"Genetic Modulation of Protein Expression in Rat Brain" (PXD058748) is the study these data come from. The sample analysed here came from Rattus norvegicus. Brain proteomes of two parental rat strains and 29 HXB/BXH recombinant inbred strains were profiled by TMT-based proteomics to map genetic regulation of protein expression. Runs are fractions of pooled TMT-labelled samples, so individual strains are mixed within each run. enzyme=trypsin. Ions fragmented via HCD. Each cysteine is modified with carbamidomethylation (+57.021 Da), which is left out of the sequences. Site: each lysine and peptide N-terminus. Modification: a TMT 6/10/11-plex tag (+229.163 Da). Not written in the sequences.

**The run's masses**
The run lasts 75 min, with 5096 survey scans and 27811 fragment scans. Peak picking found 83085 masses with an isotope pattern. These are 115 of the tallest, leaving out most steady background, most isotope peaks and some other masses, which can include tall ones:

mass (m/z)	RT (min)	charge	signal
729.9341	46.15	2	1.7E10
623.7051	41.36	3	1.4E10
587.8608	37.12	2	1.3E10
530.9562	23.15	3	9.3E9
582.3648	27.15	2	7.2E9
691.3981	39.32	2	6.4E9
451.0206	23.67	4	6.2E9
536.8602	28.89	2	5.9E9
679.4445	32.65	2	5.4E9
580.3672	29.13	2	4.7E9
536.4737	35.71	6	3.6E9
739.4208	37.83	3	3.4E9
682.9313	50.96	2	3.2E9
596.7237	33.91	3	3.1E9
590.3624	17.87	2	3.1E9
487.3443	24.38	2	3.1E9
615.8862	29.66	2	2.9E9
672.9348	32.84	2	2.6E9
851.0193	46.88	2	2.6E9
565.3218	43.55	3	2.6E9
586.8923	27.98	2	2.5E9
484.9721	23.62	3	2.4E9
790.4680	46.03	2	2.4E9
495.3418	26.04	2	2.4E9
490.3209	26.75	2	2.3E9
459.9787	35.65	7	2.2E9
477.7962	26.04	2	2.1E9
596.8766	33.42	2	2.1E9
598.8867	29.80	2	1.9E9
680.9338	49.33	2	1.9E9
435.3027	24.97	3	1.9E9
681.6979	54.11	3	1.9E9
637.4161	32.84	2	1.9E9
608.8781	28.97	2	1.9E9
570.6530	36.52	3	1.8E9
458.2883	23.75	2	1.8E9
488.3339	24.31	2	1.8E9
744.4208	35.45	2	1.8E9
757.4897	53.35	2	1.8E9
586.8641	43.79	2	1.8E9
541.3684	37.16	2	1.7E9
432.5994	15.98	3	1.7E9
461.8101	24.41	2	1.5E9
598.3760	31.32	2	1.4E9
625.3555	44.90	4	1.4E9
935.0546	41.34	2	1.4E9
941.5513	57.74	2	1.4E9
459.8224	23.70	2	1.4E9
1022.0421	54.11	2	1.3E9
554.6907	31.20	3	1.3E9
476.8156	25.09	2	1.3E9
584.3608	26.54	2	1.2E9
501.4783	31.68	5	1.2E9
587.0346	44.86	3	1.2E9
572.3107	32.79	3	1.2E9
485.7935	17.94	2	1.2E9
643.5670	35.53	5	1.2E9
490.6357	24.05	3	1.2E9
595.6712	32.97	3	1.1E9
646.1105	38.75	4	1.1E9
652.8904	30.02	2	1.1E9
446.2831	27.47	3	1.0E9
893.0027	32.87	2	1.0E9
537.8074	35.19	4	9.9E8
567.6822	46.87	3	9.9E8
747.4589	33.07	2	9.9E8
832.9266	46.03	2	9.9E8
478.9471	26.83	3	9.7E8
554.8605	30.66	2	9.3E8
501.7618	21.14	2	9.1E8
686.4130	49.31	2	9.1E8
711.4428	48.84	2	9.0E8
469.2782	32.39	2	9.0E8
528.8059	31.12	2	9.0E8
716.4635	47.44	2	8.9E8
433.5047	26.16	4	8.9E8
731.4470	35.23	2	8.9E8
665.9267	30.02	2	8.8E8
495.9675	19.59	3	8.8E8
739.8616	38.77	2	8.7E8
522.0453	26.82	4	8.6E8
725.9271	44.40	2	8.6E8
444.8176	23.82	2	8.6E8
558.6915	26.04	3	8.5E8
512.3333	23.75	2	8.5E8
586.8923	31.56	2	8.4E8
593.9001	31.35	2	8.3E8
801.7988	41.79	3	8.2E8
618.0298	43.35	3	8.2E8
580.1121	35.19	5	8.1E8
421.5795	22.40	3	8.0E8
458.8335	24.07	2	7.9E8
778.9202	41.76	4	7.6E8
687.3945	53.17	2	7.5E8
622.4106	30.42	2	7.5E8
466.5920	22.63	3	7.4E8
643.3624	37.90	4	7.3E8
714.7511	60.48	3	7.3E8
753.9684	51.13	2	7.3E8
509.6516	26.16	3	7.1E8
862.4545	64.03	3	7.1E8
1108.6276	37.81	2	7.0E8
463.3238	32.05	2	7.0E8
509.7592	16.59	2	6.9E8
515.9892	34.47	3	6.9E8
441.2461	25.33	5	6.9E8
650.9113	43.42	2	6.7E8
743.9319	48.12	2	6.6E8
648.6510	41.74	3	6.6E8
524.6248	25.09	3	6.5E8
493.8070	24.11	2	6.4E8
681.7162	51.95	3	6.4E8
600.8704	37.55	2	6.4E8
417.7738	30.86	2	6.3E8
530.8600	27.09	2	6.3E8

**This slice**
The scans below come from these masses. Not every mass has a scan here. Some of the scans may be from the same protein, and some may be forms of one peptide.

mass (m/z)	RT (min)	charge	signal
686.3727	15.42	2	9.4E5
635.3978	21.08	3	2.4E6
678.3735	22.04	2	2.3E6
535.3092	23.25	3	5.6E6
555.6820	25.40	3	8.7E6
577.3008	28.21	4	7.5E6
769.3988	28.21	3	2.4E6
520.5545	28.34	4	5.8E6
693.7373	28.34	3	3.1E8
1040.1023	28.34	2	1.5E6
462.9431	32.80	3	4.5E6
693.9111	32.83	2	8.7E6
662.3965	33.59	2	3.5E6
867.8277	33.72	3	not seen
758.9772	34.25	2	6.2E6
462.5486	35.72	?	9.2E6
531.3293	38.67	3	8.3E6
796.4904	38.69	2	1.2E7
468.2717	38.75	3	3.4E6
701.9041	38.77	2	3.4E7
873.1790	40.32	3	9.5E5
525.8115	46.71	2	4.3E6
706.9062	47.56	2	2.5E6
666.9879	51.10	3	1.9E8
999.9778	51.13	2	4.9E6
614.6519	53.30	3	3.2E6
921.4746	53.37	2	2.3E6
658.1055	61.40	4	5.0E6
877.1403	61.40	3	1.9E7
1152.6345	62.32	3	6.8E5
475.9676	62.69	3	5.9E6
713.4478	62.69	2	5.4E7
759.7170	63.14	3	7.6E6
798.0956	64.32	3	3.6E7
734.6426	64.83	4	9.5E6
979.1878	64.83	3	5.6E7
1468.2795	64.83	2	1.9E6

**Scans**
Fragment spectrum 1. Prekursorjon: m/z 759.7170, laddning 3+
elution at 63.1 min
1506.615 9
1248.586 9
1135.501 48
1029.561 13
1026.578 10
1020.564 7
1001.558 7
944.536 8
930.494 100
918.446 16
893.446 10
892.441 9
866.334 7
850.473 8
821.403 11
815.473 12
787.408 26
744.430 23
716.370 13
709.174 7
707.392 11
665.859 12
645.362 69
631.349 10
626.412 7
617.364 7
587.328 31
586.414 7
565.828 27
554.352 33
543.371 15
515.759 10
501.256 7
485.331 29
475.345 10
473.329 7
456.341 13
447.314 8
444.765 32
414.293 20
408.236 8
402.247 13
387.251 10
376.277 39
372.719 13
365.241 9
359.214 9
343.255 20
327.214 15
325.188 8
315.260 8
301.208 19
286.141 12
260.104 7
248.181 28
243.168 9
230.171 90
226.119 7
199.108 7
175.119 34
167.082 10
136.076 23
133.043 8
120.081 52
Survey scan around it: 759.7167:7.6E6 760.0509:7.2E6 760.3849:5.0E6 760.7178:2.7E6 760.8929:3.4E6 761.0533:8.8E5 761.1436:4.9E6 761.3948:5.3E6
Peak identities: 133.043 = imm(C(cam)), 175.119 = y1, 230.171 = intact tag, 286.141 = int. VAD, 301.208 = b1, 327.214 = y3-H2O, 402.247 = y4, 414.293 = b2, 485.331 = b3, 587.328 = y6, 617.364 = a4, 645.362 = b4, 716.370 = y7, 744.430 = b5, 787.408 = y8, 815.473 = b6, 918.446 = y9, 930.494 = b7, 1029.561 = b8, 1135.501 = y11, 1248.586 = y12
Ranking: {"ALACVADVLGCMAEGQGGLR": "almost certain"}

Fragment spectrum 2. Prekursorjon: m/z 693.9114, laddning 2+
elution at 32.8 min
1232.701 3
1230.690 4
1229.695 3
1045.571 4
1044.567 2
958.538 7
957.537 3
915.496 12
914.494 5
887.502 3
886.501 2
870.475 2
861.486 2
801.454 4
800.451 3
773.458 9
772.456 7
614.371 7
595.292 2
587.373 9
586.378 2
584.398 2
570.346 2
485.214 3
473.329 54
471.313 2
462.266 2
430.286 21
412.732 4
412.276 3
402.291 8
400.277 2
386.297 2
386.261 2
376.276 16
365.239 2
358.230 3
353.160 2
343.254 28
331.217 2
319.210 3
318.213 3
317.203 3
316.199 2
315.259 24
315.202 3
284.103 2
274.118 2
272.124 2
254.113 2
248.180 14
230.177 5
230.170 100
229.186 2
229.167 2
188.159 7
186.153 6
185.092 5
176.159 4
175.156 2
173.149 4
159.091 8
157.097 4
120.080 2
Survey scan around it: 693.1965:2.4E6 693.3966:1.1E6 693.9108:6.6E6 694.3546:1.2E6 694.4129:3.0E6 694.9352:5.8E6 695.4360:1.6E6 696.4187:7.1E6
Peak identities: 157.097 = int. SP-CO, 159.091 = imm(W), 185.092 = int. SP, 230.170 = intact tag, 254.113 = int. SPS-H2O, 272.124 = int. SPS, 274.118 = int. SW, 315.259 = a1, 343.254 = b1, 376.276 = y1, 402.291 = a2, 412.276 = b2-H2O, 430.286 = b2, 473.329 = y2, 485.214 = int. PSWN, 570.346 = y3-NH3, 586.378 = a4, 587.373 = y3, 614.371 = b4, 772.456 = a5, 773.458 = y4, 800.451 = b5, 886.501 = a6, 914.494 = b6, 957.537 = y6, 1044.567 = y7
Ranking: {"LSPSWNPK": "almost certain"}

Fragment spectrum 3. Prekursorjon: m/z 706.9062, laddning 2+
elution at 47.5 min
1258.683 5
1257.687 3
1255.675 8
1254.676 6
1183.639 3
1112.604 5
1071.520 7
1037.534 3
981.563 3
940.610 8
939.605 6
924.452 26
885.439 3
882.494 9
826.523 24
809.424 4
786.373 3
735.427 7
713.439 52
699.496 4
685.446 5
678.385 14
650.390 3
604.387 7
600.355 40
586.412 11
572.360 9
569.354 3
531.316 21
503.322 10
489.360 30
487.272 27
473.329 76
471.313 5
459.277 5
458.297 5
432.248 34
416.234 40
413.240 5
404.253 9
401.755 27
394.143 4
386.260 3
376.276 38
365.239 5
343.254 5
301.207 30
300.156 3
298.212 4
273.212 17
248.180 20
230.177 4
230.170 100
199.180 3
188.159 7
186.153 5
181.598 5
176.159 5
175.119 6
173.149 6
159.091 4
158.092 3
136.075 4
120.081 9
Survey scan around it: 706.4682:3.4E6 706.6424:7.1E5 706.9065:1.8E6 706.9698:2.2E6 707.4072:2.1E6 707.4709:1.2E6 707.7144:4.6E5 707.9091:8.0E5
Peak identities: 120.081 = imm(F), 230.170 = intact tag, 273.212 = a1, 301.207 = b1, 376.276 = y1, 394.143 = int. FMD, 404.253 = a2, 432.248 = b2, 489.360 = y2, 503.322 = a3, 531.316 = b3, 604.387 = y3, 650.390 = a4, 678.385 = b4, 735.427 = y4, 809.424 = b5, 882.494 = y5, 924.452 = b6, 981.563 = y6, 1037.534 = b7, 1112.604 = y7
Ranking: {"AMVFMDIK": "almost certain"}

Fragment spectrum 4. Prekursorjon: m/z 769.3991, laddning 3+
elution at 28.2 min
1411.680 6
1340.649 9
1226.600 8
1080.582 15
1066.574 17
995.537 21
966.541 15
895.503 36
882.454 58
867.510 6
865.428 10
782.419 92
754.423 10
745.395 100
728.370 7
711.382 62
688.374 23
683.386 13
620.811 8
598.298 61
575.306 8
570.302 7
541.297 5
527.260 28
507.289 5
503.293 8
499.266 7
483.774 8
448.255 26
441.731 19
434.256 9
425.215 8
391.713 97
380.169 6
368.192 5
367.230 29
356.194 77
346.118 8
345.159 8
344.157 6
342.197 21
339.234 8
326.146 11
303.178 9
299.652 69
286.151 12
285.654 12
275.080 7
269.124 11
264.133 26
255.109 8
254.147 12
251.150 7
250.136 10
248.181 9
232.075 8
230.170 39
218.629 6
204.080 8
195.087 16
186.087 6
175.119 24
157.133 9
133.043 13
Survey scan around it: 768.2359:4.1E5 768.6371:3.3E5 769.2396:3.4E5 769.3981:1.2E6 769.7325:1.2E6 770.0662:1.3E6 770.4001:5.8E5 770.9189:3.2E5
Peak identities: 133.043 = imm(C(cam)), 175.119 = y1, 186.087 = int. AN, 195.087 = int. HG, 204.080 = int. CA-CO, 230.170 = intact tag, 232.075 = int. CA, 251.150 = int. LH, 264.133 = b2++, 275.080 = int. NC, 286.151 = y2-NH3, 299.652 = b3++, 303.178 = y2, 339.234 = a1, 344.157 = int. GGQT, 345.159 = int. CAL, 346.118 = int. ANC, 356.194 = b4++, 367.230 = b1, 380.169 = int. HGGQ, 391.713 = b5++, 441.731 = y8++, 448.255 = b6++, 483.774 = b7++, 499.266 = a2, 503.293 = y4, 527.260 = b2, 570.302 = a3, 598.298 = b3, 620.811 = b9++, 683.386 = a4, 688.374 = y6, 711.382 = b4, 728.370 = y7-NH3, 745.395 = y7, 754.423 = a5, 782.419 = b5, 865.428 = y8-NH3, 867.510 = a6, 882.454 = y8, 895.503 = b6, 966.541 = b7, 995.537 = y9, 1066.574 = y10, 1080.582 = b8, 1226.600 = y11, 1340.649 = y12, 1411.680 = y13
Ranking: {"HCALALANCALHGGQTVQR": "almost certain"}

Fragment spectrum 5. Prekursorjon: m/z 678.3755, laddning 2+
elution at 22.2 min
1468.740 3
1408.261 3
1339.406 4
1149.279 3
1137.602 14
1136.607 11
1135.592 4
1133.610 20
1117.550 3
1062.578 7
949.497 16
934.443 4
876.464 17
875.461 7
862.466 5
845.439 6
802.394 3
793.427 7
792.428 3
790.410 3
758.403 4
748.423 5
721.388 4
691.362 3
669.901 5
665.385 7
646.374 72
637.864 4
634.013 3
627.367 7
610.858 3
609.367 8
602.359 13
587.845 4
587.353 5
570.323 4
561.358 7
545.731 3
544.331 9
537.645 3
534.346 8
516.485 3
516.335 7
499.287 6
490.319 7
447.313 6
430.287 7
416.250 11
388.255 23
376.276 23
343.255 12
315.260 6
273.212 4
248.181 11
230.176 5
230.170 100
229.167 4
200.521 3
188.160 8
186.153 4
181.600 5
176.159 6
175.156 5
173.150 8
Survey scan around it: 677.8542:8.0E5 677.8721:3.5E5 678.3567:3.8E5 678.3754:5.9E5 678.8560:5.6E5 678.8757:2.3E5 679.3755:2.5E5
Peak identities: 230.170 = intact tag, 315.260 = a1, 343.255 = b1, 376.276 = y1, 430.287 = b2, 447.313 = y2, 516.335 = a3, 534.346 = y3, 544.331 = b3, 627.367 = b4-CH4SO, 646.374 = p-CH4SO++, 665.385 = y4, 691.362 = b4, 748.423 = y5-CH4SO, 758.403 = b5-CH4SO, 845.439 = b6-CH4SO, 862.466 = y6-CH4SO, 949.497 = y7-CH4SO
Ranking: {"LSNM[+15.9949]MSAK": "almost certain"}

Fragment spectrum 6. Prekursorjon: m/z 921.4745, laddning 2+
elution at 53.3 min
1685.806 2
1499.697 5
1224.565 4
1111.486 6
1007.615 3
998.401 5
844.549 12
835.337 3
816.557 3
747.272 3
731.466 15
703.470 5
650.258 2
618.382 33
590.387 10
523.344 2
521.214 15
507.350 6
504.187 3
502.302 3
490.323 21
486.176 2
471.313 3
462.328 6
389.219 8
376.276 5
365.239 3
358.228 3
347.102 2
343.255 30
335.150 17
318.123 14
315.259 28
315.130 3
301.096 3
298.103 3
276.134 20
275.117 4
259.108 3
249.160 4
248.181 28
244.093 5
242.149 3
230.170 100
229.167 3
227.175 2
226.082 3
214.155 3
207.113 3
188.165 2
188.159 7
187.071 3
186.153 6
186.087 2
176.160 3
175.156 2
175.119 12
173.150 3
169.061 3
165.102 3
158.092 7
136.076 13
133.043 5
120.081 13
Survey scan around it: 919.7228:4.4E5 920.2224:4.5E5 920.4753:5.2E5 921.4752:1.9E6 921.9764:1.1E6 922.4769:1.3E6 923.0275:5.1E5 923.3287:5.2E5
Peak identities: 120.081 = imm(F), 133.043 = imm(C(cam)), 136.076 = imm(Y), 158.092 = y1-NH3, 169.061 = int. EG-H2O, 175.119 = y1, 186.087 = int. AN, 187.071 = int. EG, 214.155 = int. QI-CO, 226.082 = int. NE-H2O, 227.175 = int. IL, 230.170 = intact tag, 242.149 = int. QI, 244.093 = int. NE, 276.134 = int. FQ, 315.130 = int. ANE, 315.259 = a1, 318.123 = y2-NH3, 335.150 = y2, 343.255 = b1, 347.102 = int. GEC, 389.219 = int. FQI, 462.328 = a2, 490.323 = b2, 502.302 = int. FQIL, 504.187 = y4-NH3, 521.214 = y4, 590.387 = a3, 618.382 = b3, 650.258 = y5, 703.470 = a4, 731.466 = b4, 747.272 = y6-NH3, 816.557 = a5, 835.337 = y7, 844.549 = b5, 998.401 = y8, 1007.615 = b6, 1111.486 = y9, 1224.565 = y10, 1499.697 = y12
Ranking: {"IFQILYANEGECR": "almost certain"}

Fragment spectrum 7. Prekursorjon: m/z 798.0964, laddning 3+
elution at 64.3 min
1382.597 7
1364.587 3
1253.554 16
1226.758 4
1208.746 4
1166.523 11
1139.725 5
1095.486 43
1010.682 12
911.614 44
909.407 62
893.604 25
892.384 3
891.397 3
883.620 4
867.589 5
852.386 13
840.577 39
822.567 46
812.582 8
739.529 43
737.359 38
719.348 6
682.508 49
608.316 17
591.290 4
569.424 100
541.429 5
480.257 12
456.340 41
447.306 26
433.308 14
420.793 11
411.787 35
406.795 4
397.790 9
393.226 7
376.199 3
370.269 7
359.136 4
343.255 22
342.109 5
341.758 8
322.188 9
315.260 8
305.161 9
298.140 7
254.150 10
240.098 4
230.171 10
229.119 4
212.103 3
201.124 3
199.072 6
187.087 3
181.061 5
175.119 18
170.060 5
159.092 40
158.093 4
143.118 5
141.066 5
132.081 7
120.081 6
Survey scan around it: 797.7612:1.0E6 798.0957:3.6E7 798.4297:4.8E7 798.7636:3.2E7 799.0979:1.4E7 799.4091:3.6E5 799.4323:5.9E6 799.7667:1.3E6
Peak identities: 120.081 = imm(F), 158.093 = y1-NH3, 159.092 = imm(W), 175.119 = y1, 201.124 = int. VE-CO, 229.119 = int. VE, 230.171 = intact tag, 305.161 = y2-NH3, 315.260 = a1, 322.188 = y2, 343.255 = b1, 359.136 = int. WGD, 376.199 = y3-NH3, 393.226 = y3, 456.340 = b2, 480.257 = y4, 541.429 = a3, 569.424 = b3, 591.290 = y5-NH3, 608.316 = y5, 682.508 = b4, 719.348 = y6-H2O, 737.359 = y6, 739.529 = b5, 812.582 = a6, 822.567 = b6-H2O, 840.577 = b6, 852.386 = y7, 883.620 = a7, 891.397 = y8-H2O, 892.384 = y8-NH3, 893.604 = b7-H2O, 909.407 = y8, 911.614 = b7, 1010.682 = b8, 1095.486 = y9, 1139.725 = b9, 1166.523 = y10, 1208.746 = b10-H2O, 1226.758 = b10, 1253.554 = y11, 1364.587 = y12-H2O, 1382.597 = y12
Ranking: {"ILLLGTAVESAWGDEQSAFR": "almost certain"}

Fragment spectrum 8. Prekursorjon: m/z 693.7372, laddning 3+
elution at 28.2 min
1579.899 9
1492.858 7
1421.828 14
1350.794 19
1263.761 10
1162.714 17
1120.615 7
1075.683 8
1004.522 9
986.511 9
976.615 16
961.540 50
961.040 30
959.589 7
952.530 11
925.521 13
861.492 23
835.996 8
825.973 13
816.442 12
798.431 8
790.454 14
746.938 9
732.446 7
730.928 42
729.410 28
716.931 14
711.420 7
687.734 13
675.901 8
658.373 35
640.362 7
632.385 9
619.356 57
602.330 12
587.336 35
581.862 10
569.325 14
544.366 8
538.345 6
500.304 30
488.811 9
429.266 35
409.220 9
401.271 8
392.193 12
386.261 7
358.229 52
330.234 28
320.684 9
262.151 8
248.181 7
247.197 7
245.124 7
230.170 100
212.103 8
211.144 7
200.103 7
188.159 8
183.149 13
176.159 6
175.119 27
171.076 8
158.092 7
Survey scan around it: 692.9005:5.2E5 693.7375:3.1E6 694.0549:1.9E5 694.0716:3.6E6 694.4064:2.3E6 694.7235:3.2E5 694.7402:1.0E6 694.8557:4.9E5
Peak identities: 158.092 = y1-NH3, 175.119 = y1, 183.149 = int. PI-CO, 211.144 = int. PI, 230.170 = intact tag, 245.124 = y2-NH3, 262.151 = y2, 330.234 = a1, 358.229 = b1, 392.193 = y3-NH3, 401.271 = a2, 409.220 = y3, 429.266 = b2, 488.811 = y6++, 500.304 = b3, 538.345 = y7++, 544.366 = int. SVK, 569.325 = b4-H2O, 581.862 = y8++, 587.336 = b4, 602.330 = y5-NH3, 619.356 = y5, 632.385 = y9++, 640.362 = b5-H2O, 658.373 = b5, 675.901 = y10++, 687.734 = p-H2O+++, 711.420 = y11++, 729.410 = b6, 730.928 = b11++, 746.938 = y12++, 790.454 = y13++, 798.431 = b7-H2O, 816.442 = b7, 825.973 = y14++, 835.996 = b13++, 861.492 = y15++, 959.589 = y6-NH3, 976.615 = y6, 986.511 = b9-H2O, 1004.522 = b9, 1075.683 = y7, 1162.714 = y8, 1263.761 = y9, 1350.794 = y10, 1421.828 = y11, 1492.858 = y12, 1579.899 = y13
Ranking: {"QAASAASTSVKPIFSR": "almost certain"}

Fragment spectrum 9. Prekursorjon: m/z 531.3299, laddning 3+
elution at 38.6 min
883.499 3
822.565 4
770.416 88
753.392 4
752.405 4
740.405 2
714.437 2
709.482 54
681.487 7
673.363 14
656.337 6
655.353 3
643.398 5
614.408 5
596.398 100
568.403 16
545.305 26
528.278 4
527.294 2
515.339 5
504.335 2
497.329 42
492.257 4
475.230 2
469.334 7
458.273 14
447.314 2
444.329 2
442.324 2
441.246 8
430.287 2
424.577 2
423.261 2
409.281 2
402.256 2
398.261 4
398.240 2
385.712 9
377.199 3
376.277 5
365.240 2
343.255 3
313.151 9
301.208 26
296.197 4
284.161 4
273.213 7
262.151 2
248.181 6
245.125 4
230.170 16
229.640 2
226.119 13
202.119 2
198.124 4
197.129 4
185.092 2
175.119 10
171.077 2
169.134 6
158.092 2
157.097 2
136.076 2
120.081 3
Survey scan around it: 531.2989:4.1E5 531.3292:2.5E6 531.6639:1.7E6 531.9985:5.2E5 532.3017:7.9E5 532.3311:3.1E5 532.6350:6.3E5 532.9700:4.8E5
Peak identities: 157.097 = int. SP-CO, 158.092 = y1-NH3, 169.134 = int. PV-CO, 175.119 = y1, 185.092 = int. SP, 197.129 = int. PV, 198.124 = int. PQ-CO, 226.119 = int. PQ, 229.640 = y4++, 230.170 = intact tag, 245.125 = y2-NH3, 262.151 = y2, 273.213 = a1, 284.161 = int. SPV, 296.197 = int. PVV, 301.208 = b1, 313.151 = int. PQS, 377.199 = y7-NH3++, 385.712 = y7++, 398.261 = b2, 409.281 = int. PVVL, 441.246 = y4-NH3, 458.273 = y4, 469.334 = a3, 497.329 = b3, 527.294 = y5-H2O, 528.278 = y5-NH3, 545.305 = y5, 568.403 = a4, 596.398 = b4, 655.353 = y6-H2O, 656.337 = y6-NH3, 673.363 = y6, 681.487 = a5, 709.482 = b5, 752.405 = y7-H2O, 753.392 = y7-NH3, 770.416 = y7, 822.565 = b6, 883.499 = y8
Ranking: {"APVVLIPQSPVSR": "almost certain"}

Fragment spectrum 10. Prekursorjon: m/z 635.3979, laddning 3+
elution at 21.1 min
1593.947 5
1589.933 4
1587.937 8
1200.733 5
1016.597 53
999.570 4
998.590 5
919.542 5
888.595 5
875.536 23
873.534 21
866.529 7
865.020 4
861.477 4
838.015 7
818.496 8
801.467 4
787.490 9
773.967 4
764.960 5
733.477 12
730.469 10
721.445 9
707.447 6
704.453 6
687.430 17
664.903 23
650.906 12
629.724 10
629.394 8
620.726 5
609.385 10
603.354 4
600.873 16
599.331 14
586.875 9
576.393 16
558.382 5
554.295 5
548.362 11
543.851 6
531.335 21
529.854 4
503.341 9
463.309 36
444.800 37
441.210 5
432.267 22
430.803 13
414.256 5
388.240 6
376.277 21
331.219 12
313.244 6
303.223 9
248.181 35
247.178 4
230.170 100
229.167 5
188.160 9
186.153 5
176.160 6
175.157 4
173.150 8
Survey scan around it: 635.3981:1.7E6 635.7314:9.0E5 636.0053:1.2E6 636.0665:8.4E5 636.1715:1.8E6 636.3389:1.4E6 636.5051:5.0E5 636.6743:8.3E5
Peak identities: 230.170 = intact tag, 303.223 = a1, 331.219 = b1, 376.277 = y1, 414.256 = b2-H2O, 432.267 = b2, 441.210 = int. PTNQ, 444.800 = b4++, 463.309 = y2, 503.341 = a3, 531.335 = b3, 543.851 = b6++, 554.295 = int. PTNQL, 558.382 = y3-H2O, 576.393 = y3, 600.873 = b7++, 629.394 = p-H2O+++, 629.724 = p-NH3+++, 664.903 = b8++, 687.430 = y8++, 704.453 = y4, 721.445 = b9++, 764.960 = b10++, 787.490 = y10++, 801.467 = y5-NH3, 818.496 = y5, 888.595 = b4, 919.542 = y6, 998.590 = y7-H2O, 999.570 = y7-NH3, 1016.597 = y7, 1200.733 = b7
Ranking: {"TTVKPTNQLSK": "almost certain"}

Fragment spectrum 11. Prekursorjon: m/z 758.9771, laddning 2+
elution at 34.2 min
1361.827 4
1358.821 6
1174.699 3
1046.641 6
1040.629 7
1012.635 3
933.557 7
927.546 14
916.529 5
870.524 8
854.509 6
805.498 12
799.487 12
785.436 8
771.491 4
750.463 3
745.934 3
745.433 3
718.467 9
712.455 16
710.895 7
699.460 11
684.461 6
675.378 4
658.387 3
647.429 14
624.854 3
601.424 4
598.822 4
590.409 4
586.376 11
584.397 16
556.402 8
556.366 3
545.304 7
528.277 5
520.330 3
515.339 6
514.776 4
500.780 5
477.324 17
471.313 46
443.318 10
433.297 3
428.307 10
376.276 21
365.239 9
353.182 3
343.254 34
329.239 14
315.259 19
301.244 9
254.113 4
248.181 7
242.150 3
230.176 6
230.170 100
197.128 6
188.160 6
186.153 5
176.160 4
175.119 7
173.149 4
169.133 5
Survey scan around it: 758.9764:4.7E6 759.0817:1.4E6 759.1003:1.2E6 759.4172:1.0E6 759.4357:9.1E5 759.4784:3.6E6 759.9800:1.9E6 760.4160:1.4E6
Peak identities: 230.170 = intact tag, 242.150 = int. QL, 315.259 = a1, 343.254 = b1, 376.276 = y1, 443.318 = a2, 471.313 = b2, 477.324 = y2, 556.402 = a3, 584.397 = b3, 590.409 = y3, 647.429 = y4, 684.461 = a4, 712.455 = b4, 718.467 = y5, 750.463 = p-NH3++, 771.491 = a5, 799.487 = b5, 805.498 = y6, 870.524 = b6, 916.529 = y7-NH3, 927.546 = b7, 933.557 = y7, 1012.635 = a8, 1040.629 = b8, 1046.641 = y8, 1174.699 = y9
Ranking: {"LQLQSAGITK": "almost certain"}

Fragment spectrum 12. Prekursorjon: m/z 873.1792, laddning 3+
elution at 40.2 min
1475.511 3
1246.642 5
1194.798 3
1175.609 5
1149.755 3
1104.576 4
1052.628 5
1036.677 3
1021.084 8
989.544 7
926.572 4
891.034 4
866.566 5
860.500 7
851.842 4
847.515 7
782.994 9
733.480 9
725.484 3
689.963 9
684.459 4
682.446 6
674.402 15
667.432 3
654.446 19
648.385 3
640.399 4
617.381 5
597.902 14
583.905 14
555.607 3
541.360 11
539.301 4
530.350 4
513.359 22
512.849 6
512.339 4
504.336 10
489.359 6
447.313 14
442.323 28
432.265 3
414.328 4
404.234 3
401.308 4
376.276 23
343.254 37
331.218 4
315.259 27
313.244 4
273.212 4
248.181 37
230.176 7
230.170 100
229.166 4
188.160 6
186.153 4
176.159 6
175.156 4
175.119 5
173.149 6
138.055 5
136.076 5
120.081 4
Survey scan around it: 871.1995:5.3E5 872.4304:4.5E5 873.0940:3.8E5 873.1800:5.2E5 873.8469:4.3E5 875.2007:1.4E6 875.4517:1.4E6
Peak identities: 230.170 = intact tag, 315.259 = a1, 343.254 = b1, 376.276 = y1, 414.328 = a2, 442.323 = b2, 447.313 = y2, 504.336 = b6-NH3++, 512.339 = int. PGK, 512.849 = b6++, 513.359 = b3, 530.350 = y3-CH4SO, 541.360 = b7++, 597.902 = b8++, 617.381 = y4-CH4SO, 654.446 = b9++, 667.432 = b5, 674.402 = y5-CH4SO, 682.446 = int. PGKGI, 689.963 = b10++, 725.484 = b11++, 782.994 = b12++, 847.515 = b13++, 851.842 = p-CH4SO+++, 860.500 = y7-CH4SO, 891.034 = b14++, 989.544 = y8-CH4SO, 1104.576 = y9-CH4SO, 1175.609 = y10-CH4SO, 1194.798 = b8, 1246.642 = y11-CH4SO
Ranking: {"IVAPGKGILAADESVGSM[+15.9949]AK": "almost certain"}

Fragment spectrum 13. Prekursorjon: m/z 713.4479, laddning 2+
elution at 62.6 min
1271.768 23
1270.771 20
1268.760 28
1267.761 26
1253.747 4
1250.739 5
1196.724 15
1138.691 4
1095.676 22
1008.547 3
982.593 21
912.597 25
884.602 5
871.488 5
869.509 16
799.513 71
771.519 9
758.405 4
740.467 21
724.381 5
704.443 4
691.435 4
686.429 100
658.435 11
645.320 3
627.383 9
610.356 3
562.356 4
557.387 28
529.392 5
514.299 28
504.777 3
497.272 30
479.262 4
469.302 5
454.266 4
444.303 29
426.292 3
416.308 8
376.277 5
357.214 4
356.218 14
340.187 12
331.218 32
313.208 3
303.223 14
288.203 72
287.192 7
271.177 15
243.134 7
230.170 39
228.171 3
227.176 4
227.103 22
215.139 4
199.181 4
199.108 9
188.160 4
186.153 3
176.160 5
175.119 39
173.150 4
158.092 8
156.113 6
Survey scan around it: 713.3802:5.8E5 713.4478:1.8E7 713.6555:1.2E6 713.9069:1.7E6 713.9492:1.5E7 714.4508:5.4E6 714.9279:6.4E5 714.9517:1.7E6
Peak identities: 158.092 = y1-NH3, 175.119 = y1, 199.108 = int. PE-CO, 199.181 = int. LL-CO, 215.139 = int. LE-CO, 227.103 = int. PE, 227.176 = int. LL, 230.170 = intact tag, 243.134 = int. LE, 271.177 = y2-NH3, 288.203 = y2, 303.223 = a1, 331.218 = b1, 340.187 = int. IPE, 356.218 = int. LLE, 416.308 = a2, 426.292 = b2-H2O, 444.303 = b2, 469.302 = int. LLEL, 497.272 = y4-NH3, 514.299 = y4, 529.392 = a3, 557.387 = b3, 610.356 = y5-NH3, 627.383 = y5, 658.435 = a4, 686.429 = b4, 704.443 = p-H2O++, 740.467 = y6, 771.519 = a5, 799.513 = b5, 869.509 = y7, 884.602 = a6, 912.597 = b6, 982.593 = y8, 1095.676 = y9, 1138.691 = b8
Ranking: {"TLLELIPELR": "almost certain"}

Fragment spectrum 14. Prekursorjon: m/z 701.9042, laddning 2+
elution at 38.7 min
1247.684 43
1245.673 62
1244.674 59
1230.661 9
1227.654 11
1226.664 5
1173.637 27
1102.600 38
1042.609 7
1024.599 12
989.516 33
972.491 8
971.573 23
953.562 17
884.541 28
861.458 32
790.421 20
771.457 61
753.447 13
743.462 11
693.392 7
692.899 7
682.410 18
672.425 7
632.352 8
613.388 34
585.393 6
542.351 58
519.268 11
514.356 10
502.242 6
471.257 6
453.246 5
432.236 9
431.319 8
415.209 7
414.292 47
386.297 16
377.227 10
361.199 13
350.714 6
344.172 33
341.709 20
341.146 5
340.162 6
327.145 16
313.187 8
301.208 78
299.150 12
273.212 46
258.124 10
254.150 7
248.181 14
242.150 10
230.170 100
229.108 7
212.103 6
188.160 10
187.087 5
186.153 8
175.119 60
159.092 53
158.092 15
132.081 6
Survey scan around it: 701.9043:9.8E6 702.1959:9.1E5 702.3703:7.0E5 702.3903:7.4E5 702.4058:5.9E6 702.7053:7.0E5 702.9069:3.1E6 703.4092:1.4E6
Peak identities: 158.092 = y1-NH3, 159.092 = imm(W), 175.119 = y1, 230.170 = intact tag, 242.150 = int. LQ, 258.124 = int. AW, 273.212 = a1, 301.208 = b1, 313.187 = int. LQA, 344.172 = y2-NH3, 361.199 = y2, 386.297 = a2, 414.292 = b2, 415.209 = y3-NH3, 432.236 = y3, 502.242 = y4-NH3, 514.356 = a3, 519.268 = y4, 542.351 = b3, 585.393 = a4, 613.388 = b4, 632.352 = y5, 682.410 = b5-H2O, 692.899 = p-H2O++, 693.392 = p-NH3++, 743.462 = a6, 753.447 = b6-H2O, 771.457 = b6, 790.421 = y7, 861.458 = y8, 884.541 = b7, 953.562 = b8-H2O, 971.573 = b8, 972.491 = y9-NH3, 989.516 = y9, 1024.599 = b9-H2O, 1042.609 = b9, 1102.600 = y10
Ranking: {"ALQASALSAWR": "almost certain"}

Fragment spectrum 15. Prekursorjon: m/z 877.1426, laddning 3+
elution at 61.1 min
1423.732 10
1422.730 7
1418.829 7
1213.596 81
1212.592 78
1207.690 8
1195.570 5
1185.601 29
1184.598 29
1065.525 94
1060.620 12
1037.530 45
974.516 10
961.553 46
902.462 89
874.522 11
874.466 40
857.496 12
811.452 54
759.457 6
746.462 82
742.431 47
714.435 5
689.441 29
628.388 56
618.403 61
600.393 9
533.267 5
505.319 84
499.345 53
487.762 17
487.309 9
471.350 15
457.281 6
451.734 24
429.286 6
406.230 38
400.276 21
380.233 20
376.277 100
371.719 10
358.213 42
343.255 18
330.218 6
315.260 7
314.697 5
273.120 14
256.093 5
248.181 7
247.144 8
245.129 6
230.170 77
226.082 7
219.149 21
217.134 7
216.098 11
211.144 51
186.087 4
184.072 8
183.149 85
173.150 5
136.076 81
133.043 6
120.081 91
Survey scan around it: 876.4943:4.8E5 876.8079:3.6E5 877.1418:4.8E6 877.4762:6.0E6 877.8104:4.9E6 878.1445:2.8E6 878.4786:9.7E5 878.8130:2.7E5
Peak identities: 120.081 = imm(F), 133.043 = imm(C(cam)), 136.076 = imm(Y), 183.149 = int. PI-CO, 186.087 = int. QG, 211.144 = int. PI, 216.098 = int. SQ, 217.134 = int. FP-CO, 219.149 = int. FV-CO, 230.170 = intact tag, 245.129 = int. FP, 247.144 = int. FV, 273.120 = int. SQG, 315.260 = a1, 343.255 = b1, 358.213 = int. FPI, 376.277 = y1, 400.276 = b2, 457.281 = int. PIFV, 471.350 = a3, 487.309 = y2-H2O, 499.345 = b3, 505.319 = y2, 600.393 = y3-H2O, 618.403 = y3, 628.388 = b4, 689.441 = y4, 714.435 = a5, 742.431 = b5, 746.462 = y5, 857.496 = y6-NH3, 874.466 = a6, 874.522 = y6, 902.462 = b6, 961.553 = y7, 1037.530 = a7, 1060.620 = y8, 1065.525 = b7, 1184.598 = a8, 1185.601 = a8 isotope, 1195.570 = b8-NH3, 1207.690 = y9, 1212.592 = b8, 1213.596 = b8 isotope, 1422.730 = b10, 1423.732 = b10 isotope
Ranking: {"LGVENCYFPIFVSQGALEK": "almost certain"}

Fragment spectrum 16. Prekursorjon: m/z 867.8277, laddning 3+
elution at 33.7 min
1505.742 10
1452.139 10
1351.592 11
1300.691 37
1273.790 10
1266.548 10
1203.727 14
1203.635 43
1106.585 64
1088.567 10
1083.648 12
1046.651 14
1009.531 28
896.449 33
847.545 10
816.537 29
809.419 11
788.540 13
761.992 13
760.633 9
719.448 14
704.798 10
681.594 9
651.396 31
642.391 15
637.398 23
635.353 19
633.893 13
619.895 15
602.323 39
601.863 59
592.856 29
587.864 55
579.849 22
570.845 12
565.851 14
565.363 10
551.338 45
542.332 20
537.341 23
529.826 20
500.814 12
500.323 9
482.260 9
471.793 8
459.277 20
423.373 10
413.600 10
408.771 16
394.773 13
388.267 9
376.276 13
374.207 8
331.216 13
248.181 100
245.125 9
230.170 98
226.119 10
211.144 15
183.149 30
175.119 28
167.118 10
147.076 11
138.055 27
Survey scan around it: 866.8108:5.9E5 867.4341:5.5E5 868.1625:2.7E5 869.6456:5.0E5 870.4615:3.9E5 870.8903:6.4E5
Peak identities: 175.119 = y1, 183.149 = int. PL-CO, 211.144 = int. PL, 230.170 = intact tag, 245.125 = y2-NH3, 331.216 = b1, 374.207 = int. PLY, 408.771 = b3++, 459.277 = b2, 482.260 = int. PPLSS, 500.814 = b5++, 542.332 = b6-H2O++, 551.338 = b6++, 592.856 = b7-H2O++, 601.863 = b7++, 602.323 = y11++, 635.353 = y5, 642.391 = b8-H2O++, 651.396 = b8++, 788.540 = a3, 809.419 = y7, 816.537 = b3, 896.449 = y8, 1009.531 = y9, 1083.648 = b6-H2O, 1088.567 = y10-H2O, 1106.585 = y10, 1203.635 = y11, 1300.691 = y12
Ranking: {"TQKPSTTVPPPLSSSPLYSR": "almost certain"}

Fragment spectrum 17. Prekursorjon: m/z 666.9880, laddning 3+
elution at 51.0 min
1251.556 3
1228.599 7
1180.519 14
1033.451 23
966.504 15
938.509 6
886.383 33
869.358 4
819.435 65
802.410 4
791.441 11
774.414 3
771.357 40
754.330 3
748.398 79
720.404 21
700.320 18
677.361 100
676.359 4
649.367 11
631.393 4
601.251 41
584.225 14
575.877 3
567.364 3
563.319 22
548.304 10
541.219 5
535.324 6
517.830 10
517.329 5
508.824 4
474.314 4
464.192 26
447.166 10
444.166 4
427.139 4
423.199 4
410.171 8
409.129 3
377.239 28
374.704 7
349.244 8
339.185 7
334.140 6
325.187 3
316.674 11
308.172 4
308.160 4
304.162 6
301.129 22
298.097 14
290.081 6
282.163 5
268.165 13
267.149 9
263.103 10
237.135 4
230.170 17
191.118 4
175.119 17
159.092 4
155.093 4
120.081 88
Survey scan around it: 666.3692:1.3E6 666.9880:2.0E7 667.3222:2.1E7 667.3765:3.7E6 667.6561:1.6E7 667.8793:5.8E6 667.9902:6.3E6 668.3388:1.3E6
Peak identities: 120.081 = imm(F), 159.092 = imm(W), 175.119 = y1, 230.170 = intact tag, 237.135 = int. VH, 263.103 = int. FD, 290.081 = int. CE, 298.097 = int. HC, 301.129 = y4++, 304.162 = y2, 308.172 = int. AVH, 334.140 = int. FDA, 349.244 = a1, 377.239 = b1, 409.129 = int. HCE-H2O, 410.171 = int. FFD, 423.199 = int. DAVH, 427.139 = int. HCE, 447.166 = y3-NH3, 464.192 = y3, 535.324 = a2, 563.319 = b2, 584.225 = y4-NH3, 601.251 = y4, 649.367 = a3, 677.361 = b3, 700.320 = y5, 720.404 = a4, 748.398 = b4, 754.330 = y6-NH3, 771.357 = y6, 791.441 = a5, 802.410 = b5-NH3, 819.435 = b5, 869.358 = y7-NH3, 886.383 = y7, 938.509 = a6, 966.504 = b6, 1033.451 = y8, 1180.519 = y9, 1228.599 = b8, 1251.556 = y10
Ranking: {"FWNAAFFDAVHCER": "almost certain"}

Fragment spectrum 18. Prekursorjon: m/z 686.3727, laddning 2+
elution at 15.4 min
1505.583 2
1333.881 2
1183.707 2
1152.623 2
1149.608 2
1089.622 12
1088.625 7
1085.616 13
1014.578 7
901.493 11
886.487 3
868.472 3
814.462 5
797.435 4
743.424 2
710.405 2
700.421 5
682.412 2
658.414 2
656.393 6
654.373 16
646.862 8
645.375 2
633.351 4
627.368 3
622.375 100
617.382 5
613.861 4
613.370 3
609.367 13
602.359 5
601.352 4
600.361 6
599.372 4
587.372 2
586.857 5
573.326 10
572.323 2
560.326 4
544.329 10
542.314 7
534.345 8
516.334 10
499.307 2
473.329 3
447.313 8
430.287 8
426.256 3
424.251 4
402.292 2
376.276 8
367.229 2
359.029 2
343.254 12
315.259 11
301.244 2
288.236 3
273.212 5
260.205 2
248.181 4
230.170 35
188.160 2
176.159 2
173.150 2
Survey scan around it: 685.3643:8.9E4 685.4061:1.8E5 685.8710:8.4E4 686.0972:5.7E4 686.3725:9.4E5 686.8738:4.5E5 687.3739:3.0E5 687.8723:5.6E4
Compared with scan 5, the neutral mass is about 15.99 Da heavier. Recurring here: that scan's b1, b2, b3, y1, y2 and y3.
Peak identities: 230.170 = intact tag, 315.259 = a1, 343.254 = b1, 376.276 = y1, 402.292 = a2, 430.287 = b2, 447.313 = y2, 516.334 = a3, 534.345 = y3, 544.329 = b3, 617.382 = y4-CH4SO, 627.368 = b4-CH4SO, 654.373 = p-CH4SO++
Ranking: {"LSNM[+15.9949]M[+15.9949]SAK": "almost certain"}

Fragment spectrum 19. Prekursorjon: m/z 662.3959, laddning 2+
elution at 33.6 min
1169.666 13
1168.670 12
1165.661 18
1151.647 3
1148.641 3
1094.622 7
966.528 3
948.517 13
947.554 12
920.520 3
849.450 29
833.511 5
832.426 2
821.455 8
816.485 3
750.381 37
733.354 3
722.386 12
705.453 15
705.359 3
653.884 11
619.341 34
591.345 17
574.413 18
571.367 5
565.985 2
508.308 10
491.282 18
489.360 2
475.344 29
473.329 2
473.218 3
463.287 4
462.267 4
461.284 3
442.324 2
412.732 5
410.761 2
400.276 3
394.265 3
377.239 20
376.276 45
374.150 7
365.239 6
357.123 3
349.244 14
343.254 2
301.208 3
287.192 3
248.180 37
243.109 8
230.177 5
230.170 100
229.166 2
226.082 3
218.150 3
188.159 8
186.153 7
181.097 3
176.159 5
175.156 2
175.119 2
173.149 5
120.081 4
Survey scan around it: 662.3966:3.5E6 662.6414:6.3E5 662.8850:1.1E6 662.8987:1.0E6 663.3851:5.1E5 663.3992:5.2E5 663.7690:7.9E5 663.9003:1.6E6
Peak identities: 120.081 = imm(F), 230.170 = intact tag, 243.109 = int. NQ, 349.244 = a1, 374.150 = int. NQM, 376.276 = y1, 377.239 = b1, 463.287 = a2, 473.218 = int. NQMV, 475.344 = y2, 491.282 = b2, 574.413 = y3, 591.345 = a3, 619.341 = b3, 653.884 = p-NH3++, 705.453 = y4, 722.386 = a4, 733.354 = b4-NH3, 750.381 = b4, 816.485 = y5-NH3, 821.455 = a5, 832.426 = b5-NH3, 833.511 = y5, 849.450 = b5, 920.520 = a6, 947.554 = y6, 948.517 = b6
Ranking: {"FNQMVVK": "almost certain"}

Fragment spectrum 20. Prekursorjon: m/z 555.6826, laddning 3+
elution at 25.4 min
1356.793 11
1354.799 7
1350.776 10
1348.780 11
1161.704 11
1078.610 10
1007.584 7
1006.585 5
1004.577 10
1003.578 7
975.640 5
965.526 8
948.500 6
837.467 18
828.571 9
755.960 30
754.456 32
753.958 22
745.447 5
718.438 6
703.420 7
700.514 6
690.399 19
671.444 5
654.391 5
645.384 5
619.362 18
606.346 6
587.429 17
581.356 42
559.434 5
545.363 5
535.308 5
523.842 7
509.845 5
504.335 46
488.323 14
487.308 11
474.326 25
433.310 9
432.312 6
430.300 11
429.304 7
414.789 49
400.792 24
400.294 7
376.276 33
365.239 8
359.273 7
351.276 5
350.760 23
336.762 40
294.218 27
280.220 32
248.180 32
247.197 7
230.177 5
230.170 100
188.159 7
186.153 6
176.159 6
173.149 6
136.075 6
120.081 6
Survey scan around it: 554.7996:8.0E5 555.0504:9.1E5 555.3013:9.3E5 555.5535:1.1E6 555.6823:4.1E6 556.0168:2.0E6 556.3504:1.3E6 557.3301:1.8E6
Peak identities: 120.081 = imm(F), 230.170 = intact tag, 294.218 = b1++, 350.760 = b2++, 376.276 = y1, 414.789 = b3++, 487.308 = y2-NH3, 488.323 = b4++, 504.335 = y2, 523.842 = b5++, 559.434 = a1, 581.356 = b6++, 587.429 = b1, 619.362 = y3, 645.384 = b7++, 690.399 = y4, 700.514 = b2, 828.571 = b3, 837.467 = y5, 948.500 = y6-NH3, 965.526 = y6, 975.640 = b4, 1078.610 = y7, 1161.704 = b6
Ranking: {"KIQFADQK": "almost certain"}

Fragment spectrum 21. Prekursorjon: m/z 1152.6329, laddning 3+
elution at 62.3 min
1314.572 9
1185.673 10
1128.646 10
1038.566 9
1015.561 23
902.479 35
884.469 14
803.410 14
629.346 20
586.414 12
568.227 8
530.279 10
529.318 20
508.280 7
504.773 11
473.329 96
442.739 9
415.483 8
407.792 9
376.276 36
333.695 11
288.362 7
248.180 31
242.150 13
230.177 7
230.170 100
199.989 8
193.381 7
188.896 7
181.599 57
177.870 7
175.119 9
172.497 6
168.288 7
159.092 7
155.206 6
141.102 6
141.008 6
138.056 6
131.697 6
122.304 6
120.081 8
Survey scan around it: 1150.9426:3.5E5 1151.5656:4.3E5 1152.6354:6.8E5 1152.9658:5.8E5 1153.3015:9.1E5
Peak identities: 230.170 = intact tag, 242.150 = int. LGA, 376.276 = y1, 473.329 = y2, 530.279 = b3, 586.414 = y3, 629.346 = b4, 803.410 = b6, 884.469 = b7-H2O, 902.479 = b7, 1015.561 = b8, 1128.646 = b9, 1185.673 = b10
Ranking: {"NEGVSSVLLGASNAEQLM[+15.9949]ENIGAIQVLPK": "highly likely"}

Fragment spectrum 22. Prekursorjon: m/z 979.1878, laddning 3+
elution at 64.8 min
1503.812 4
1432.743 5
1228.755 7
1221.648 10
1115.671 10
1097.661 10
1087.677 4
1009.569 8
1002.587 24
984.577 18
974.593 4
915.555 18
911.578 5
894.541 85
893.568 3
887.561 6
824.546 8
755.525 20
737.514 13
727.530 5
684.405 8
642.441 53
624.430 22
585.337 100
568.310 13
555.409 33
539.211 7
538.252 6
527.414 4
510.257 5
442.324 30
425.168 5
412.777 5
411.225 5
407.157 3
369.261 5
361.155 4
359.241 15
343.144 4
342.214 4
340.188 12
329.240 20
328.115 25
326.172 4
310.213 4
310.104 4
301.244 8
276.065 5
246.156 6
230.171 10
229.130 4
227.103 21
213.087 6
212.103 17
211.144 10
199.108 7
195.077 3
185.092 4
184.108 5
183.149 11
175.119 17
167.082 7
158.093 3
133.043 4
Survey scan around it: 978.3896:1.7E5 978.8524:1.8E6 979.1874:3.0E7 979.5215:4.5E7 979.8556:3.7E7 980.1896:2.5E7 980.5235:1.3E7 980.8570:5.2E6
Peak identities: 133.043 = imm(C(cam)), 158.093 = y1-NH3, 175.119 = y1, 183.149 = int. PL-CO, 184.108 = int. PN-CO, 185.092 = int. DP-CO, 199.108 = int. PE-CO, 211.144 = int. PL, 212.103 = int. PN, 213.087 = int. DP, 227.103 = int. PE, 229.130 = y2-NH3, 230.171 = intact tag, 246.156 = y2, 276.065 = int. CD, 301.244 = a1, 310.213 = int. PLV, 326.172 = int. DPL, 328.115 = int. PDD, 329.240 = b1, 340.188 = int. PEI, 342.214 = y3-NH3, 343.144 = int. SIC-H2O, 359.241 = y3, 361.155 = int. SIC, 411.225 = int. PEIA, 425.168 = int. PDDP, 442.324 = b2, 527.414 = a3, 538.252 = int. PDDPL, 539.211 = int. PNPDD, 555.409 = b3, 568.310 = y5-NH3, 585.337 = y5, 624.430 = b4-H2O, 642.441 = b4, 684.405 = y6, 727.530 = a5, 737.514 = b5-H2O, 755.525 = b5, 887.561 = a6, 894.541 = y8, 915.555 = b6, 974.593 = a7, 984.577 = b7-H2O, 1002.587 = b7, 1009.569 = y9, 1087.677 = a8, 1097.661 = b8-H2O, 1115.671 = b8, 1221.648 = y11, 1228.755 = b9, 1432.743 = y13, 1503.812 = b11
Ranking: {"VLLSICSLLCDPNPDDPLVPEIAR": "almost certain"}

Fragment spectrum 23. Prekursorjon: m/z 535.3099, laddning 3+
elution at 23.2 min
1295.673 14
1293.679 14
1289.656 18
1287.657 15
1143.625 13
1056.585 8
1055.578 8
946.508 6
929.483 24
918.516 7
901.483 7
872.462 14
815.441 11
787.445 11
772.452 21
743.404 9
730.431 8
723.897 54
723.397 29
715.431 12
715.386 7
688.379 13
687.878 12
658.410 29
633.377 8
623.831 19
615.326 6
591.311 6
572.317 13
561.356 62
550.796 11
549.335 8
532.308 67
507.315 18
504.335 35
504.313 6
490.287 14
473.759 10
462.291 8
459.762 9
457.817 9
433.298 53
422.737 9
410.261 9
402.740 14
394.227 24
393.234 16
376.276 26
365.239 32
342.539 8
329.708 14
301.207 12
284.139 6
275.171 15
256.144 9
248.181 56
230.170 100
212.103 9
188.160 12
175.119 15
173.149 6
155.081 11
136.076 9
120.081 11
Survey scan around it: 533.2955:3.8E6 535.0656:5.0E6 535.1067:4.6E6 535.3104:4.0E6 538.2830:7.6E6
Peak identities: 136.076 = imm(Y), 155.081 = int. GP, 212.103 = int. GGP, 230.170 = intact tag, 256.144 = int. PW-CO, 275.171 = b2++, 284.139 = int. PW, 329.708 = y5++, 365.239 = a1, 376.276 = y1, 393.234 = b1, 433.298 = y2, 473.759 = b6++, 504.335 = y3, 532.308 = b2-NH3, 549.335 = b2, 550.796 = b8++, 561.356 = y4, 658.410 = y5, 715.431 = y6, 772.452 = y7, 815.441 = b4-NH3, 872.462 = b5-NH3, 918.516 = a6, 929.483 = b6-NH3, 946.508 = b6, 1055.578 = y9, 1056.585 = y9 isotope
Ranking: {"YRPWGGPGAGK": "almost certain"}

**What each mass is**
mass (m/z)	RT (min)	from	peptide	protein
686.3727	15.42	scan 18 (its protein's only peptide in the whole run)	LSNM[+15.9949]M[+15.9949]SAK	Sgpl1 (rests on one peptide)
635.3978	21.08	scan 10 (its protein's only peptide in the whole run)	TTVKPTNQLSK	Nphp4 (rests on one peptide)
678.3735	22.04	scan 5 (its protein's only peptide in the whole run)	LSNM[+15.9949]MSAK	Sgpl1 (rests on one peptide)
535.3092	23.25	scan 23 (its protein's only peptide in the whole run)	YRPWGGPGAGK	Ppp1r3f (rests on one peptide)
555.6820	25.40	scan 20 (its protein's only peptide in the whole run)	KIQFADQK	Ahcyl2 (rests on one peptide)
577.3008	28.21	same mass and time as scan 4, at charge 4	HCALALANCALHGGQTVQR	Sarm1
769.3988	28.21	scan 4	HCALALANCALHGGQTVQR	Sarm1
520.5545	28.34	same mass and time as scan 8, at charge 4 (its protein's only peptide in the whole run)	QAASAASTSVKPIFSR	Ndufa6 (rests on one peptide)
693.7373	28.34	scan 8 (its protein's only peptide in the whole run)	QAASAASTSVKPIFSR	Ndufa6 (rests on one peptide)
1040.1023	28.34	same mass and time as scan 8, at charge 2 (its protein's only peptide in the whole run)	QAASAASTSVKPIFSR	Ndufa6 (rests on one peptide)
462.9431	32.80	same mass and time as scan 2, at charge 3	LSPSWNPK	Atg2b
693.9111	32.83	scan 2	LSPSWNPK	Atg2b
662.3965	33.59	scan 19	FNQMVVK	Rock1
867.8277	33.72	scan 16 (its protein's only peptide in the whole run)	TQKPSTTVPPPLSSSPLYSR	Depdc5 (rests on one peptide)
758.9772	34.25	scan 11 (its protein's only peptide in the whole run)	LQLQSAGITK	Bspry (rests on one peptide)
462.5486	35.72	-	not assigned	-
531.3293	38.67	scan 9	APVVLIPQSPVSR	Vps13a
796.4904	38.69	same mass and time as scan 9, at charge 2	APVVLIPQSPVSR	Vps13a
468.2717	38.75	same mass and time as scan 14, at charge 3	ALQASALSAWR	Aldoc
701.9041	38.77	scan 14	ALQASALSAWR	Aldoc
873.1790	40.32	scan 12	IVAPGKGILAADESVGSM[+15.9949]AK	Aldoc
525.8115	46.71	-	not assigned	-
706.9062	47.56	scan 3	AMVFMDIK	Vps13a
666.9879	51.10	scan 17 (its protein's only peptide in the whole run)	FWNAAFFDAVHCER	SBF1/SBF2 domain-containing protein (A6IZL7) (rests on one peptide)
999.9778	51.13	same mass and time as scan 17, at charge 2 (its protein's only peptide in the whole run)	FWNAAFFDAVHCER	SBF1/SBF2 domain-containing protein (A6IZL7) (rests on one peptide)
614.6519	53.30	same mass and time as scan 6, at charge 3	IFQILYANEGECR	Rock1
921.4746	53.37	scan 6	IFQILYANEGECR	Rock1
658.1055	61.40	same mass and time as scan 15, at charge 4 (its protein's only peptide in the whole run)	LGVENCYFPIFVSQGALEK	Eprs1 (rests on one peptide)
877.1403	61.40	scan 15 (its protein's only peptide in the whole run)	LGVENCYFPIFVSQGALEK	Eprs1 (rests on one peptide)
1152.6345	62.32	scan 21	NEGVSSVLLGASNAEQLM[+15.9949]ENIGAIQVLPK	Kcnab2
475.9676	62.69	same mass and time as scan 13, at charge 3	TLLELIPELR	Lrpprc
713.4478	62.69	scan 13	TLLELIPELR	Lrpprc
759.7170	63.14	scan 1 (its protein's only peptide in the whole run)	ALACVADVLGCMAEGQGGLR	Fcsk (rests on one peptide)
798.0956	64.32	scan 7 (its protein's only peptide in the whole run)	ILLLGTAVESAWGDEQSAFR	Gja1 (rests on one peptide)
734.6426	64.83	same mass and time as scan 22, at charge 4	VLLSICSLLCDPNPDDPLVPEIAR	Ube2d2 (or a close relative)
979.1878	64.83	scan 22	VLLSICSLLCDPNPDDPLVPEIAR	Ube2d2 (or a close relative)
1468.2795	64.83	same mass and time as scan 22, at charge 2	VLLSICSLLCDPNPDDPLVPEIAR	Ube2d2 (or a close relative)

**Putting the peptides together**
- Scans 3 and 9: 2 peptides of Vacuolar protein sorting 13 homolog A (Vps13a, A0A8I5ZVN0). These scans cover residues 751-758 and 1211-1223 of its 3456 residues.
- Scans 6 and 19: 2 peptides of Rho-associated protein kinase 1 (Rock1, Q63644). These scans cover residues 1048-1054 and 1210-1222 of its 1369 residues.
- Scans 12 and 14: 2 peptides of Fructose-bisphosphate aldolase C (Aldoc, P09117). These scans cover residues 23-42 and 305-315 of its 363 residues.